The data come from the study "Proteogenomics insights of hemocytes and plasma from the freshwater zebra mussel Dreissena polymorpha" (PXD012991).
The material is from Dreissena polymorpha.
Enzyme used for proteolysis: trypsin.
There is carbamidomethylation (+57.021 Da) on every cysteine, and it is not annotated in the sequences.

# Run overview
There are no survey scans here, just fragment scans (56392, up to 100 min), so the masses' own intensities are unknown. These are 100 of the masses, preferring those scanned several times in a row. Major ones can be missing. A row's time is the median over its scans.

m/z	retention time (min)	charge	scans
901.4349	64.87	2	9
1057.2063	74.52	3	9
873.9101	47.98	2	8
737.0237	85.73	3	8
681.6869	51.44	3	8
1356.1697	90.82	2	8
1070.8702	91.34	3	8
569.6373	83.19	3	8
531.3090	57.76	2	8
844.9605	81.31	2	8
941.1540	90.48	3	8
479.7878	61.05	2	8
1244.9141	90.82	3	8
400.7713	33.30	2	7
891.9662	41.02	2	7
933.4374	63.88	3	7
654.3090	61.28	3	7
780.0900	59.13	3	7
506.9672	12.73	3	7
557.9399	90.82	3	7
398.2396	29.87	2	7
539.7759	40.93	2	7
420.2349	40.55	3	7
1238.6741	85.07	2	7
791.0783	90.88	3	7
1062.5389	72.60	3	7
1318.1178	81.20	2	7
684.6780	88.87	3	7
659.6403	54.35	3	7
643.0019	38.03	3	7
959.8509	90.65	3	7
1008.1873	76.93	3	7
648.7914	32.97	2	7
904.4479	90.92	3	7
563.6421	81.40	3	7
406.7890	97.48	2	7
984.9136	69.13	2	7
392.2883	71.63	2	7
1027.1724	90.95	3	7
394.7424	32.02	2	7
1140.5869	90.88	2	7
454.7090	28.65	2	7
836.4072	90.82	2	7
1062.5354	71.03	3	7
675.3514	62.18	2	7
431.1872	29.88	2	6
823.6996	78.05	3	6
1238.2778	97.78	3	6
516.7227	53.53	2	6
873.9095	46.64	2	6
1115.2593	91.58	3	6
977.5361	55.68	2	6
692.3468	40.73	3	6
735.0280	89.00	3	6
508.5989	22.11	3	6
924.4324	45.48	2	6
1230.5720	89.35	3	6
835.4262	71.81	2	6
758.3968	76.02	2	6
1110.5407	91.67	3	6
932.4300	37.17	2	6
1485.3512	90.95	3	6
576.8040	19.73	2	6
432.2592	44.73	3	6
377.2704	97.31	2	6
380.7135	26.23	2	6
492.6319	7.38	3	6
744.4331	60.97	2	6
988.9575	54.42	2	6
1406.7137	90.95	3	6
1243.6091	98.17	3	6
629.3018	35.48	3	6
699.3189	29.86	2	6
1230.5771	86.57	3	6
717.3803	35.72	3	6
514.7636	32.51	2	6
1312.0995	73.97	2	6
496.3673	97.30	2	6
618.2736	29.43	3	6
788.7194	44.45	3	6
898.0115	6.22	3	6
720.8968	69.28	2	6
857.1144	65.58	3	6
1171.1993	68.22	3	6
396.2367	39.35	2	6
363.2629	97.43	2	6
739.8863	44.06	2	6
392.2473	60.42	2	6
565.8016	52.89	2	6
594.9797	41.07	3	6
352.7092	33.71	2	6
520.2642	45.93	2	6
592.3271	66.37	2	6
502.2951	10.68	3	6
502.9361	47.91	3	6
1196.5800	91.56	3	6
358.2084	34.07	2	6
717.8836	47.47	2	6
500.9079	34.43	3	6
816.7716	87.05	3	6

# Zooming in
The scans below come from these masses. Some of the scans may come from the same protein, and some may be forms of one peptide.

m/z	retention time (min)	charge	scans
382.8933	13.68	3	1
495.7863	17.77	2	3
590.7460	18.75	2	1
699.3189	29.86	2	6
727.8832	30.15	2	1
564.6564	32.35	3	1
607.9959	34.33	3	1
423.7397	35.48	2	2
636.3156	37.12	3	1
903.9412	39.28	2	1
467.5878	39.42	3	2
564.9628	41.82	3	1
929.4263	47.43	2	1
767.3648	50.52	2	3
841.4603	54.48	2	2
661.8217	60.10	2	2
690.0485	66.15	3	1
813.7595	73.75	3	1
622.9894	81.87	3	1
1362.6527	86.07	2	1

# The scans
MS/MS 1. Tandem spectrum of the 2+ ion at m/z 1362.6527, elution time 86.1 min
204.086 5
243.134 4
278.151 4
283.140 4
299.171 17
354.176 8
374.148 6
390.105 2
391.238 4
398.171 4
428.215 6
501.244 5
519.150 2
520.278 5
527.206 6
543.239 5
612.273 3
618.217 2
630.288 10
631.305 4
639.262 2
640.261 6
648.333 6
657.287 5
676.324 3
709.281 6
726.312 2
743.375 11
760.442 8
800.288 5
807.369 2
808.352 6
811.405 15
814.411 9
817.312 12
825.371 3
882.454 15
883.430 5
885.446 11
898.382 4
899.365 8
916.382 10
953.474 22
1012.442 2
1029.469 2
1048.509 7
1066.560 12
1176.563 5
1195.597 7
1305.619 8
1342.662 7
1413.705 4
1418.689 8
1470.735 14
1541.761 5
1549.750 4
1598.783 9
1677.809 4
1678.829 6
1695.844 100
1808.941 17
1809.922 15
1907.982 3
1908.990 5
First choice: NAIEDNCVLPGAGAFEIAAYQELMK
P(correct): 99%
Also possible: none in contention
Explained peaks: y2 278.151, y3 391.238, y4 520.278, y5 648.333, y6 811.405, y7 882.454, y8 953.474, y9 1066.560, y10 1195.597, y11 1342.662, y12 1413.705, y13 1470.735, y14 1541.761, y15 1598.783, y16 1695.844, y17 1808.941, y18 1907.982, y24(2+) 1305.619, b3 299.171, b4 428.215, b5 543.239, b6 657.287, b7 817.312, b8 916.382, b9 1029.469, y5-NH3 631.305, y16-H2O 1677.809, y16-NH3 1678.829, b6-H2O 639.262, b6-NH3 640.261, b7-NH3 800.288, b8-H2O 898.382, b8-NH3 899.365, b9-NH3 1012.442, IE internal 243.134, PGAG internal 283.140, PGAGA internal 354.176, NCV internal 374.148, DNC internal 390.105, PGAGAF internal 501.244, EDNC internal 519.150, y18 iso1 1908.990

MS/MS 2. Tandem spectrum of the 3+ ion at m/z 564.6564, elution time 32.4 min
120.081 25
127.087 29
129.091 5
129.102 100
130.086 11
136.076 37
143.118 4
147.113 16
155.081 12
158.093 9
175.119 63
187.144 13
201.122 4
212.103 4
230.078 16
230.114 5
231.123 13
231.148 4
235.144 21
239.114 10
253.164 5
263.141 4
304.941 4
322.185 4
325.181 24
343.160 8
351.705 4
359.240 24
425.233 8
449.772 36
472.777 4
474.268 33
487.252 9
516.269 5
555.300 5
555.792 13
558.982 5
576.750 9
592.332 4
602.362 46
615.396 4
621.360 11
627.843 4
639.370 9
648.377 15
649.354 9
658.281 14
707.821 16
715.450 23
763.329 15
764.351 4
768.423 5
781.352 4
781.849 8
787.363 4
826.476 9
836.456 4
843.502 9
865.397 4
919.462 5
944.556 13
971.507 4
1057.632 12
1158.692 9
First choice: GPNKHTLTQIKDALR
P(correct): 99%
Also possible: none in contention
Explained peaks: y1 175.119, y3 359.240, y4 474.268, y5 602.362, y6 715.450, y7 843.502, y8 944.556, y8(2+) 472.777, y9 1057.632, y10 1158.692, y11(2+) 648.377, b2 155.081, b8(2+) 425.233, y1-NH3 158.093, y7-NH3 826.476, y11-H2O(2+) 639.370, b5-H2O 516.269, a2 127.087, p-NH3(3+) 558.982

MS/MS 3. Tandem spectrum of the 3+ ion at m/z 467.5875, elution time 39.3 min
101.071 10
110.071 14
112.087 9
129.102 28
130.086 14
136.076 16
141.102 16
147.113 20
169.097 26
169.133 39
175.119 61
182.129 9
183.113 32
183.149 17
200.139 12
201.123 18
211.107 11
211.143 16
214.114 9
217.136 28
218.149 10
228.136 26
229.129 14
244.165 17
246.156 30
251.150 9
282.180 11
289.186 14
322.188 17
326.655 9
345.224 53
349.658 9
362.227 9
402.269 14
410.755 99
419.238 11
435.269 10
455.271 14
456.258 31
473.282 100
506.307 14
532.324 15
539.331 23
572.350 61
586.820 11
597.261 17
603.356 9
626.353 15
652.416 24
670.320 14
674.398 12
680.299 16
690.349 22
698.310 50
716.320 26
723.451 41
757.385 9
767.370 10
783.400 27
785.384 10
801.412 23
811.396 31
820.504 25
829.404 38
First choice: EVDRDTLVQVAR
P(correct): 99%
Also possible: none in contention
Explained peaks: y1 175.119, y2 246.156, y3 345.224, y4 473.282, y5 572.350, y10(2+) 586.820, b6 716.320, b7 829.404, y2-NH3 229.129, y4-H2O 455.271, y4-NH3 456.258, b2-H2O 211.107, b5-H2O 597.261, b6-H2O 698.310, b6-H2O(2+) 349.658, b7-H2O 811.396, a2 201.123, a7 801.412, immonium Q 101.071, immonium R-NH3 112.087
Further peaks fit a co-eluting peptide: LPALHIAAK [z=2] - y1 147.113, b2 211.143, y2 218.149, b3 282.180, y3 289.186, y4 402.269, b5 532.324, y5 539.331, y6 652.416, y7 723.451, y8 820.504

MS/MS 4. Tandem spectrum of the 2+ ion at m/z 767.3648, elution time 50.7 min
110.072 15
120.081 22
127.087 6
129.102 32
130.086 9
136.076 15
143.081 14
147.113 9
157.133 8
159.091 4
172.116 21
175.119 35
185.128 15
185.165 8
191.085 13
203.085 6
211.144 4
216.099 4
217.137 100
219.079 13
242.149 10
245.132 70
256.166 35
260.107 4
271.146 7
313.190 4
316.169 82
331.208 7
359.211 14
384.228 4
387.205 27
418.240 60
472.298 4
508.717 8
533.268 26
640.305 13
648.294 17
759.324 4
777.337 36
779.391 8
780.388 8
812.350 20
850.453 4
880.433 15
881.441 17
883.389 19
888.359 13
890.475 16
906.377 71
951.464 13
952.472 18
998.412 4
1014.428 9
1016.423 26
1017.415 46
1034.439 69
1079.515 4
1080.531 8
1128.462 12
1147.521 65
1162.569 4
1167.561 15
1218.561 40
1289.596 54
First choice: SMFSQATSTSLSER with an M+2 precursor
P(correct): 40%
Also possible: SMFSQ(+0.98)ATSTSLSER with an M+1 precursor (confidence 10%); none of these (confidence 50%)
Explained peaks for the first candidate: y1 175.119, y7 779.391, y8 880.433, y9 951.464, y10 1079.515, b2 219.079, a2 191.085, immonium F 120.081, y7 iso1 780.388, y8 iso1 881.441, y9 iso1 952.472

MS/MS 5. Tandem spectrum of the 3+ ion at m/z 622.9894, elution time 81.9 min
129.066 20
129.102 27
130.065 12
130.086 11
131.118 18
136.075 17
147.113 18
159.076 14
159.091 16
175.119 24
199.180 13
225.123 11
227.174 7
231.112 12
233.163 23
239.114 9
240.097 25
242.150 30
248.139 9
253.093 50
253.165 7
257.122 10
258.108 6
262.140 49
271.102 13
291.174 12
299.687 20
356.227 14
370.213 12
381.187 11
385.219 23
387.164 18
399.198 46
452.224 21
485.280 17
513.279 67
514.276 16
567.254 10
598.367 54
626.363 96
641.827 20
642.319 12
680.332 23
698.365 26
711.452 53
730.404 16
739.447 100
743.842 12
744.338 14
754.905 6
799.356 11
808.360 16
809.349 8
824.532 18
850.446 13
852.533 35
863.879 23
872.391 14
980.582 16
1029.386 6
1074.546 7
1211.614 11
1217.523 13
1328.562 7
First choice: TGEALIPVDVGILDNYR with a sodium ion in place of a proton (+21.982 Da); the site is not settled
P(correct): 40%
Also possible: none of these (confidence 60%)
Explained peaks: y1 175.119, y3 452.224, y4 567.254, y5 680.332, y7 850.446, y11(2+) 641.827, y12(2+) 698.365, y13(2+) 754.905, b2 159.076, b11 1074.546, immonium Y 136.075

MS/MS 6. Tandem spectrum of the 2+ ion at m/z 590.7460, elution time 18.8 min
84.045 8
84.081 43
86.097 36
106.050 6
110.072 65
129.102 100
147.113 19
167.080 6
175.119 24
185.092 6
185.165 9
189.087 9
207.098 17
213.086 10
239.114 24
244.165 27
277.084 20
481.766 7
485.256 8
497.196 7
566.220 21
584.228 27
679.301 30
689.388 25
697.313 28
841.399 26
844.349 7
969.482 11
First choice: HTEESIM(+15.99)ETS with an M+1 precursor
P(correct): 99%
Also possible: none in contention
Explained peaks: y1 106.050, y2 207.098, b2 239.114, b4 497.196, b5 584.228, b6 697.313, b7 844.349, y2-H2O 189.087, b5-H2O 566.220, b6-H2O 679.301, M(+15.99)E internal 277.084, immonium E-H2O 84.045, immonium L/I 86.097, immonium H 110.072

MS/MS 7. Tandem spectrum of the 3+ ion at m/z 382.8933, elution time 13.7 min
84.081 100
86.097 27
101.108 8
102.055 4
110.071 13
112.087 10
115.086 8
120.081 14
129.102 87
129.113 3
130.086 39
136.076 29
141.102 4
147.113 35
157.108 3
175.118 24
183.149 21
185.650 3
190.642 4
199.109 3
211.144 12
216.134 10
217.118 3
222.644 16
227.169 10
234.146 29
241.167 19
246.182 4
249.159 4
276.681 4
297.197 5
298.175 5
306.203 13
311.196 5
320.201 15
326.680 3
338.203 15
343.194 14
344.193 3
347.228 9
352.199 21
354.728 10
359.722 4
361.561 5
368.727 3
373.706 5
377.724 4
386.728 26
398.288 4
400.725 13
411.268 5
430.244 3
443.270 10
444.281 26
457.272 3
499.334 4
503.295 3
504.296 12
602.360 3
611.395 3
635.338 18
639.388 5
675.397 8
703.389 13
First choice: RKLM(+15.99)SAPLSK
P(correct): 99%
Also possible: none in contention
Explained peaks: y1 147.113, y2 234.146, y3 347.228, y4 444.281, y4(2+) 222.644, b3 398.288, b6 703.389, b6(2+) 352.199, b7(2+) 400.725, b8(2+) 457.272, y1-H2O 129.102, y1-NH3 130.086, y2-H2O 216.134, y2-NH3 217.118, y5-H2O(2+) 249.159, b3-H2O(2+) 190.642, b6-CH4SO 639.388, b6-H2O(2+) 343.194, a1 129.113, a6 675.397, p-CH4SO(3+) 361.561, PLS internal 298.175, immonium K-NH3 84.081, immonium L/I 86.097, immonium K 101.108, immonium R-NH3 112.087

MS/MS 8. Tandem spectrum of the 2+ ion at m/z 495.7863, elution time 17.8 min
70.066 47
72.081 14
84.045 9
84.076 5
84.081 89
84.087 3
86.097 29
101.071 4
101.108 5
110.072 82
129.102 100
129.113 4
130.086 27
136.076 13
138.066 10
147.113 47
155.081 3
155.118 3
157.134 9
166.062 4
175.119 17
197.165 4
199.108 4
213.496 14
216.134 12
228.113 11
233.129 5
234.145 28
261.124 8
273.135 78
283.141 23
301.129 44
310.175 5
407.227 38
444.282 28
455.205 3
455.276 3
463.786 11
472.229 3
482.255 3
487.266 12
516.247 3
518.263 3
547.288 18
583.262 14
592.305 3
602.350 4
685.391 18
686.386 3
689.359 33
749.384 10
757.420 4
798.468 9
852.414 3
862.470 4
Against scan 7, the neutral mass is about 156.10 Da lighter. The peaks in common include scan 7's y1, y2 and y4. Moved by the same mass: that scan's b6 to 547.288 (b5 here).
First choice: KLM(+15.99)SAPLSK
P(correct): 99%
Also possible: none in contention
Explained peaks: y1 147.113, y2 234.145, y4 444.282, y6 602.350, y7 749.384, y8 862.470, b5 547.288, b7 757.420, y1-H2O 129.102, y1-NH3 130.086, y2-H2O 216.134, y7-CH4SO 685.391, y8-CH4SO 798.468, a1 101.108, p-CH4SO(2+) 463.786, immonium P 70.066, immonium K-NH3 84.081, immonium L/I 86.097
Further peaks fit a co-eluting peptide: HYPGQPYK [z=2] - b2 301.129, y2 310.175, y3 407.227, b4 455.205, b5 583.262, y5 592.305, y6 689.359

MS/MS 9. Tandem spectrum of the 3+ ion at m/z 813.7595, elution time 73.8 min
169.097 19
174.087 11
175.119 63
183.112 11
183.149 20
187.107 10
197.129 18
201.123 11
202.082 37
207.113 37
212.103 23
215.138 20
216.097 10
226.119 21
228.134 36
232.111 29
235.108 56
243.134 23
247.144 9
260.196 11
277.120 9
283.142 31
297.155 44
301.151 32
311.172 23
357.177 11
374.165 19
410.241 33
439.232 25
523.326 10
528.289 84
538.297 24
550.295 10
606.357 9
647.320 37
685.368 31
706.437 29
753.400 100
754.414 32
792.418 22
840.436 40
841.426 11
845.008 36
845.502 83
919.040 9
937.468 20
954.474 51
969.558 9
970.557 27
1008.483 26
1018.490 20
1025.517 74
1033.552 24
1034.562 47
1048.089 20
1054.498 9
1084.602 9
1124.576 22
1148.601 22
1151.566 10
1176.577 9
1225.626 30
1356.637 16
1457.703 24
First choice: NSVSAPAQLLTMTVANSPQPQQR with an M+1 precursor
P(correct): 98%
Also possible: none in contention
Explained peaks: y1 175.119, y4 528.289, y6 753.400, y7 840.436, y8 954.474, y9 1025.517, y10 1124.576, y11 1225.626, y13 1457.703, b2 202.082, b3 301.151, y9-NH3 1008.483, b3-H2O 283.142, a2 174.087, PAQ internal 297.155, PAQL internal 410.241, PAQLL internal 523.326

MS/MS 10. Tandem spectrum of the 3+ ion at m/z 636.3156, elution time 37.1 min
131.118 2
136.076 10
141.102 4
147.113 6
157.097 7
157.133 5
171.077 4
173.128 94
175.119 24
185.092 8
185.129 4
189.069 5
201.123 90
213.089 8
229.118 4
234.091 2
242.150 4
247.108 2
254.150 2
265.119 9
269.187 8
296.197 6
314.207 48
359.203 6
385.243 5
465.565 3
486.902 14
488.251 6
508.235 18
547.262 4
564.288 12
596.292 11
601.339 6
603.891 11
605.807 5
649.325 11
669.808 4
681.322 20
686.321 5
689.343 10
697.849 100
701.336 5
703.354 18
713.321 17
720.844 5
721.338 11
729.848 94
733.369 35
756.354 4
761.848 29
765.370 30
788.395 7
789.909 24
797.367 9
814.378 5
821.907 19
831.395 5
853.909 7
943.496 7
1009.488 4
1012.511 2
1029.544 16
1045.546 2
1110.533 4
First choice: SLLAPSM(+15.99)GGAM(+15.99)RPGPYNR
P(correct): 90%
Also possible: none in contention
Explained peaks: y1 175.119, y6 703.354, y11(2+) 596.292, y12(2+) 669.808, y13(2+) 713.321, y14(2+) 761.848, y15(2+) 797.367, y16(2+) 853.909, b2 201.123, b3 314.207, b4 385.243, y6-NH3 686.321, y11-CH4SO(2+) 564.288, y13-CH4SO(2+) 681.322, y14-CH4SO(2+) 729.848, y15-CH4SO(2+) 765.370, y16-CH4SO(2+) 821.907, b3-H2O 296.197, a2 173.128, immonium Y 136.076

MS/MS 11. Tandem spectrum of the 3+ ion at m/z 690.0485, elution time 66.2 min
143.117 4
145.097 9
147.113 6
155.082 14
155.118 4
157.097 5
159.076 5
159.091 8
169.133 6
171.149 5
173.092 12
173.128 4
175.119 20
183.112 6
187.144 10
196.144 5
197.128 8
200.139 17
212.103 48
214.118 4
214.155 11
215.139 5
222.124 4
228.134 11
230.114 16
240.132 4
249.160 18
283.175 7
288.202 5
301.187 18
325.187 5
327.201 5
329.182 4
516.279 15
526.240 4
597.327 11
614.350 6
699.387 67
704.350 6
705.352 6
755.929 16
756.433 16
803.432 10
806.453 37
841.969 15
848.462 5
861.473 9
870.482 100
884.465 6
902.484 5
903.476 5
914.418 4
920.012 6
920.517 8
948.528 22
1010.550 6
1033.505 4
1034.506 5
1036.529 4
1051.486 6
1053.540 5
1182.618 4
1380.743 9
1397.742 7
First choice: ATGVGATLPTGQLSSIPWRR
P(correct): 90%
Also possible: none in contention
Explained peaks: y1 175.119, y4 614.350, y12(2+) 699.387, y13(2+) 755.929, y14(2+) 806.453, y15(2+) 841.969, y16(2+) 870.482, y17(2+) 920.012, y18(2+) 948.528, b2 173.092, b3 230.114, b4 329.182, y4-NH3 597.327, y12-NH3 1380.743, y16-H2O(2+) 861.473, b2-H2O 155.082, b3-H2O 212.103, a2 145.097, a4 301.187, GV internal 157.097, TG internal 159.076, TL-CO internal 187.144, TL-H2O internal 197.128, GVG internal 214.118, TL internal 215.139, VGA internal 228.134, immonium W 159.091, y13(2+) iso1 756.433, y17(2+) iso1 920.517

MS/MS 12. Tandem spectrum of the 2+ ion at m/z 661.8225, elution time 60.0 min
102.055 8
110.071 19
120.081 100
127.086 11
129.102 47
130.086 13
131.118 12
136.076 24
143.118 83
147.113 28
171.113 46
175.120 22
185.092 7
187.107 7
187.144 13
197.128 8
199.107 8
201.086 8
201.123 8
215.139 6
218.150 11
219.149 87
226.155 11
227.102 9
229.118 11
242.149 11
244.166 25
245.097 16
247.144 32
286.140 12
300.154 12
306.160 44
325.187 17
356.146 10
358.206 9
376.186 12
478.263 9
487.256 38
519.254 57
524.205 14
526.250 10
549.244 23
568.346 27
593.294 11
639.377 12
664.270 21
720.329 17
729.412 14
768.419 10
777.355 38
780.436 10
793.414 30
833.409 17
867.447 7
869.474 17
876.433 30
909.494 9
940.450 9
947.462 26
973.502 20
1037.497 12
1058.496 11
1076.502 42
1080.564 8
First choice: GIDPM(+15.99)SLDM(+15.99)LAK
P(correct): 99%
Also possible: none in contention
Explained peaks: y1 147.113, y2 218.150, y4 478.263, y5 593.294, y7 793.414, y8 940.450, y9 1037.497, y9(2+) 519.254, b2 171.113, b3 286.140, y1-H2O 129.102, y1-NH3 130.086, y2-NH3 201.123, y7-CH4SO 729.412, y9-CH4SO 973.502, y9-CH4SO(2+) 487.256, a2 143.118

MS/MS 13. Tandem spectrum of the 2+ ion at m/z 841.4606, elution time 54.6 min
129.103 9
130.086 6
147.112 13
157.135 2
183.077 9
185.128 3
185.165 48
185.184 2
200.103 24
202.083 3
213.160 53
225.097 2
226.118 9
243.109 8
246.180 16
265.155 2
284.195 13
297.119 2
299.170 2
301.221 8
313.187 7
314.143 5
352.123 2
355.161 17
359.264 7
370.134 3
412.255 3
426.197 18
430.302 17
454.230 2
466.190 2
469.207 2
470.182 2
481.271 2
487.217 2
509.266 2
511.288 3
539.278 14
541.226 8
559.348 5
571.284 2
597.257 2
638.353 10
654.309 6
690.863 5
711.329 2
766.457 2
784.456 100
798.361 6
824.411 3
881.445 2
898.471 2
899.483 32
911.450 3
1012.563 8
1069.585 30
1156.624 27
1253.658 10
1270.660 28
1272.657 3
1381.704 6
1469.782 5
First choice: VLAQNSGLDPQEAIVK
P(correct): 99%
Also possible: none in contention
Explained peaks: y1 147.112, y2 246.180, y3 359.264, y4 430.302, y5 559.348, y7 784.456, y8 899.483, y9 1012.563, y10 1069.585, y11 1156.624, y12 1270.660, b2 213.160, b3 284.195, b4 412.255, b9 898.471, y1-H2O 129.103, y1-NH3 130.086, y13-NH3 1381.704, y13-H2O(2+) 690.863, b5-NH3 509.266, b9-NH3 881.445, a2 185.165, LA-CO internal 157.135, LA internal 185.128, AQ internal 200.103, NS internal 202.083, PQ internal 226.118, QN internal 243.109, LAQ internal 313.187, AQN internal 314.143, PQE internal 355.161, PQEA internal 426.197, LDPQ internal 454.230, PQEAI internal 539.278, PQEAIV internal 638.353

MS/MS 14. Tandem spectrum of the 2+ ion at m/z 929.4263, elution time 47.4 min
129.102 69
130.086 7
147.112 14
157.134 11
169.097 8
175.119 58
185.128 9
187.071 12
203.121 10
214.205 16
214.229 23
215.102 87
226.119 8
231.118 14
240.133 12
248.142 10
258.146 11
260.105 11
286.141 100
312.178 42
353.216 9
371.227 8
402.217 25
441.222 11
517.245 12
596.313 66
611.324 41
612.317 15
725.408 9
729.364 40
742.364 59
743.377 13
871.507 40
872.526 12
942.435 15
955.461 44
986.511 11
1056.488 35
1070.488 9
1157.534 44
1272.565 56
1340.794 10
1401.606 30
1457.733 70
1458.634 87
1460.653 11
First choice: VDALGEDTNAEMGLEHR with an M+1 precursor
P(correct): 99%
Also possible: none in contention
Explained peaks: y1 175.119, y2 312.178, y3 441.222, y5 611.324, y6 742.364, y9 1056.488, y10 1157.534, y11 1272.565, y12 1401.606, y13 1458.634, b2 215.102, b3 286.141, a3 258.146, AL-CO internal 157.134, AL internal 185.128, DA internal 187.071

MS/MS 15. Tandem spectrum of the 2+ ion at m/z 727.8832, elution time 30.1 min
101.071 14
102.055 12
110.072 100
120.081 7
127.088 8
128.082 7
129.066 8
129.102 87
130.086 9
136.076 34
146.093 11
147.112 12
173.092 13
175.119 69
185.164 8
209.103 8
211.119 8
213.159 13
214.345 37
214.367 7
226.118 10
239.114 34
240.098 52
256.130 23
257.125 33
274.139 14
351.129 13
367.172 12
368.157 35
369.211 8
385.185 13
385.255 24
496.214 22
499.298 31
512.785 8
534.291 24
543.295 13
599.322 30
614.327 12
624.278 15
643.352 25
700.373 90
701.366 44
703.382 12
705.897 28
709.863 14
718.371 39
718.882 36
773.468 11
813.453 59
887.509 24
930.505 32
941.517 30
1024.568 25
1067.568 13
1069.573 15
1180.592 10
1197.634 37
First choice: QQQQQLGGSPINR with an M+1 precursor
P(correct): 99%
Also possible: none in contention
Explained peaks: y1 175.119, y4 499.298, y6 643.352, y7 700.373, y8 813.453, y9 941.517, y10 1069.573, y11 1197.634, y11(2+) 599.322, b2 257.125, b3 385.185, b2-H2O 239.114, b2-NH3 240.098, b3-H2O 367.172, b3-NH3 368.157, b4-NH3 496.214, b5-NH3 624.278, a1 101.071, p-H2O(2+) 718.371

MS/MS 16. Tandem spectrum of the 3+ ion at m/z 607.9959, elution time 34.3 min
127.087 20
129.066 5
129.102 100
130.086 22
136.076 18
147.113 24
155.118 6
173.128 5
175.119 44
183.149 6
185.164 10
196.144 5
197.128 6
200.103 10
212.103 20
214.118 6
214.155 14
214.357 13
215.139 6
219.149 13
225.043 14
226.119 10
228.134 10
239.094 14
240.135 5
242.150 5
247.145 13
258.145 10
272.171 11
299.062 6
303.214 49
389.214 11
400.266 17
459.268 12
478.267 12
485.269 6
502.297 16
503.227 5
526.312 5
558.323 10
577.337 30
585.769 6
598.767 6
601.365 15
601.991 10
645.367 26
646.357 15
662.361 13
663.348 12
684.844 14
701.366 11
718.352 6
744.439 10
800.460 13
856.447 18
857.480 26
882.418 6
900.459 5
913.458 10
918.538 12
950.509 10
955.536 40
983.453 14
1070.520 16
First choice: KVCDGTNKGFIVINQK with an M+1 precursor
P(correct): 90%
Also possible: none in contention
Explained peaks: y1 147.113, y3 389.214, y4 502.297, y5 601.365, y8 918.538, b4 503.227, y1-H2O 129.102, y1-NH3 130.086, y2-NH3 258.145, y4-NH3 485.269

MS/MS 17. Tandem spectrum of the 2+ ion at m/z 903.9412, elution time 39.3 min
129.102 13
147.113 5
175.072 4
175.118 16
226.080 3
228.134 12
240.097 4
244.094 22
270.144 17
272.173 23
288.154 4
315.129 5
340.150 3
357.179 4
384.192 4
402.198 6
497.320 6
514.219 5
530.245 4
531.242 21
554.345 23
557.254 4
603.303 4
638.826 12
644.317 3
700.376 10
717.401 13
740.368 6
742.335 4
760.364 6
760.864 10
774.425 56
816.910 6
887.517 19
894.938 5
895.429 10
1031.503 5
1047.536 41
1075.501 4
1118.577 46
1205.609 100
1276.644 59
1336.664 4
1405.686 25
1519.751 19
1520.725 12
First choice: SSLNEASACIGYGPKPR
P(correct): 99%
Also possible: none in contention
Explained peaks: y1 175.118, y2 272.173, y4 497.320, y5 554.345, y6 717.401, y7 774.425, y8 887.517, y9 1047.536, y10 1118.577, y11 1205.609, y11(2+) 603.303, y12 1276.644, y12(2+) 638.826, y13 1405.686, y14 1519.751, y14(2+) 760.364, y15(2+) 816.910, b2 175.072, b3 288.154, b4 402.198, b5 531.242, y6-NH3 700.376, b3-H2O 270.144, b4-H2O 384.192, b5-NH3 514.219, b8-H2O 742.335, p-H2O(2+) 894.938, p-NH3(2+) 895.429, NE-H2O internal 226.080, LN internal 228.134, NE internal 244.094, NEA internal 315.129, LNE internal 357.179, y14(2+) iso1 760.864

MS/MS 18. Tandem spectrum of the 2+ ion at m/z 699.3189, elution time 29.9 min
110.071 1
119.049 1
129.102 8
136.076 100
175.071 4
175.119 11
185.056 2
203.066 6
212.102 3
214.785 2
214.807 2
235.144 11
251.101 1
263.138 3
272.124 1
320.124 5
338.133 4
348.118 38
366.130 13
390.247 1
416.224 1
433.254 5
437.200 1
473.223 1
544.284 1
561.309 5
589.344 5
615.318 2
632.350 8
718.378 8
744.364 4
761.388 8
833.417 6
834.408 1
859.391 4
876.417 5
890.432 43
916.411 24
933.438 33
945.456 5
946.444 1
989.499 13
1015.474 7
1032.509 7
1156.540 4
First choice: unknown

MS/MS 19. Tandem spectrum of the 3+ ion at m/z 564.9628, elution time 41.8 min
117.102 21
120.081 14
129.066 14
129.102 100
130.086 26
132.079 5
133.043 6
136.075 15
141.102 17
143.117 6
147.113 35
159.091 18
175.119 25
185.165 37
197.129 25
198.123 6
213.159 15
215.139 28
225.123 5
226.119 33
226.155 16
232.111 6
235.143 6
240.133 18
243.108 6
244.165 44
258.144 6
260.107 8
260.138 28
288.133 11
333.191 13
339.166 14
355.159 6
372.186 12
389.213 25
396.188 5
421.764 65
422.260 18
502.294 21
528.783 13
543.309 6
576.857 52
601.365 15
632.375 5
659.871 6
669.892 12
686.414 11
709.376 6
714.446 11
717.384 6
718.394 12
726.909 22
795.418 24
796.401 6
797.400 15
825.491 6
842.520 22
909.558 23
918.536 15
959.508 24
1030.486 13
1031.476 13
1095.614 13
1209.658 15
First choice: VCDGTNKGFIVINQK
P(correct): 99%
Also possible: none in contention
Explained peaks: y1 147.113, y3 389.213, y4 502.294, y5 601.365, y6 714.446, y8 918.536, y12(2+) 659.871, y13(2+) 717.384, y14(2+) 797.400, b2 260.107, y1-H2O 129.102, y1-NH3 130.086, y2-NH3 258.144, y3-NH3 372.186, a2 232.111, immonium F 120.081, immonium C(cam) 133.043

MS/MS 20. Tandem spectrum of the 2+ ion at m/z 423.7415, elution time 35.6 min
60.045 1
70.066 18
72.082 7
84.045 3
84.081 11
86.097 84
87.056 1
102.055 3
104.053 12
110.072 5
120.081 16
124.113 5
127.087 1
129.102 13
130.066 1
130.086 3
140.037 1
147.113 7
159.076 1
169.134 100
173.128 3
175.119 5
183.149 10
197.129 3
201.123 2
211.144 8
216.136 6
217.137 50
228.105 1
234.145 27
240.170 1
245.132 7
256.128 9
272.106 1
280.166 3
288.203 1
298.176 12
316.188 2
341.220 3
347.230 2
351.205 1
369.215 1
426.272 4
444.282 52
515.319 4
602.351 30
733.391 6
Against scan 8, this peptide measures about 144.09 Da lighter. The peaks in common include that scan's y1, y2, y4 and y6.
First choice: LMSAPLSK
P(correct): 99%
Also possible: none in contention
Explained peaks: y1 147.113, y2 234.145, y3 347.230, y4 444.282, y5 515.319, y6 602.351, y7 733.391, b2 245.132, y1-H2O 129.102, y1-NH3 130.086, y2-H2O 216.136, y4-H2O 426.272, a2 217.137, SA internal 159.076, LS-CO internal 173.128, PL-CO internal 183.149, LS internal 201.123, PL internal 211.144, SAP internal 256.128, PLS-H2O internal 280.166, PLS internal 298.176, SAPL internal 369.215, immonium S 60.045, immonium P 70.066, immonium K-NH3 84.081, immonium L/I 86.097, immonium M 104.053

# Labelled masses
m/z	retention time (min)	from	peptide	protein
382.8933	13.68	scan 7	RKLM(+15.99)SAPLSK	KOW domain-containing protein (A0A9D4EW81)
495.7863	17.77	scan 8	KLM(+15.99)SAPLSK	KOW domain-containing protein (A0A9D4EW81)
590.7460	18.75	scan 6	HTEESIM(+15.99)ETS with an M+1 precursor	KOW domain-containing protein (A0A9D4EW81)
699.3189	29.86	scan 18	not assigned	-
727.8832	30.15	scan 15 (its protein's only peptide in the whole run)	QQQQQLGGSPINR with an M+1 precursor	Forty-two-three domain-containing protein 1 (A0A9D4FWP6) (rests on one peptide)
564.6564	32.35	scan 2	GPNKHTLTQIKDALR	T-complex protein 1 subunit zeta (A0A9D4N4L4)
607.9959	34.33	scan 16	KVCDGTNKGFIVINQK with an M+1 precursor	T-complex protein 1 subunit zeta (A0A9D4N4L4)
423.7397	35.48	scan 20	LMSAPLSK	KOW domain-containing protein (A0A9D4EW81)
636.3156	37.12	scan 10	SLLAPSM(+15.99)GGAM(+15.99)RPGPYNR	RRM domain-containing protein (A0A9D4I4T8)
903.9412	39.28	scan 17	SSLNEASACIGYGPKPR	RRM domain-containing protein (A0A9D4I4T8)
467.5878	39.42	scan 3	EVDRDTLVQVAR	T-complex protein 1 subunit zeta (A0A9D4N4L4)
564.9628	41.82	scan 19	VCDGTNKGFIVINQK	T-complex protein 1 subunit zeta (A0A9D4N4L4)
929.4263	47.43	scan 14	VDALGEDTNAEMGLEHR with an M+1 precursor	Nucleolar protein 58 (A0A9D4DT63)
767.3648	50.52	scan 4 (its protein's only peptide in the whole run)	SMFSQATSTSLSER with an M+2 precursor (only a guess)	Forty-two-three domain-containing protein 1 (A0A9D4FWP6), if the peptide is right (rests on one peptide)
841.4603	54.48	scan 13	VLAQNSGLDPQEAIVK	T-complex protein 1 subunit zeta (A0A9D4N4L4)
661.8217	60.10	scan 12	GIDPM(+15.99)SLDM(+15.99)LAK	T-complex protein 1 subunit zeta (A0A9D4N4L4)
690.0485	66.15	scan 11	ATGVGATLPTGQLSSIPWRR	MHD domain-containing protein (A0A9D4HR79)
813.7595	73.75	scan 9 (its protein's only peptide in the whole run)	NSVSAPAQLLTMTVANSPQPQQR with an M+1 precursor	Forty-two-three domain-containing protein 1 (A0A9D4FWP6) (rests on one peptide)
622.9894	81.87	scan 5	TGEALIPVDVGILDNYR and a sodium ion in place of a proton (+21.982 Da), position not fixed by the fragments (only a guess)	T-complex protein 1 subunit zeta (A0A9D4N4L4), if the peptide is right
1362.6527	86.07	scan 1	NAIEDNCVLPGAGAFEIAAYQELMK	T-complex protein 1 subunit zeta (A0A9D4N4L4)

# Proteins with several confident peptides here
- Scans 1, 2, 3, 12, 13, 16 and 19: 7 peptides of T-complex protein 1 subunit zeta (DPMN_011215, A0A9D4N4L4). These scans cover residues 142-153, 280-307, 378-392, 400-424 and 450-465 of its 533 residues. Scan 5 may belong here too.
- Scans 6, 7, 8 and 20: 4 peptides of KOW domain-containing protein (DPMN_166102, A0A9D4EW81). These scans cover residues 27-36 and 134-143 of its 143 residues.
- Scans 9 and 15: 2 peptides of Forty-two-three domain-containing protein 1 (DPMN_132417, A0A9D4FWP6). These scans cover residues 100-112 and 318-340 of its 415 residues. Scan 4 may belong here too.
- Scans 10 and 17: 2 peptides of RRM domain-containing protein (DPMN_181870, A0A9D4I4T8). These scans cover residues 69-103 of its 358 residues.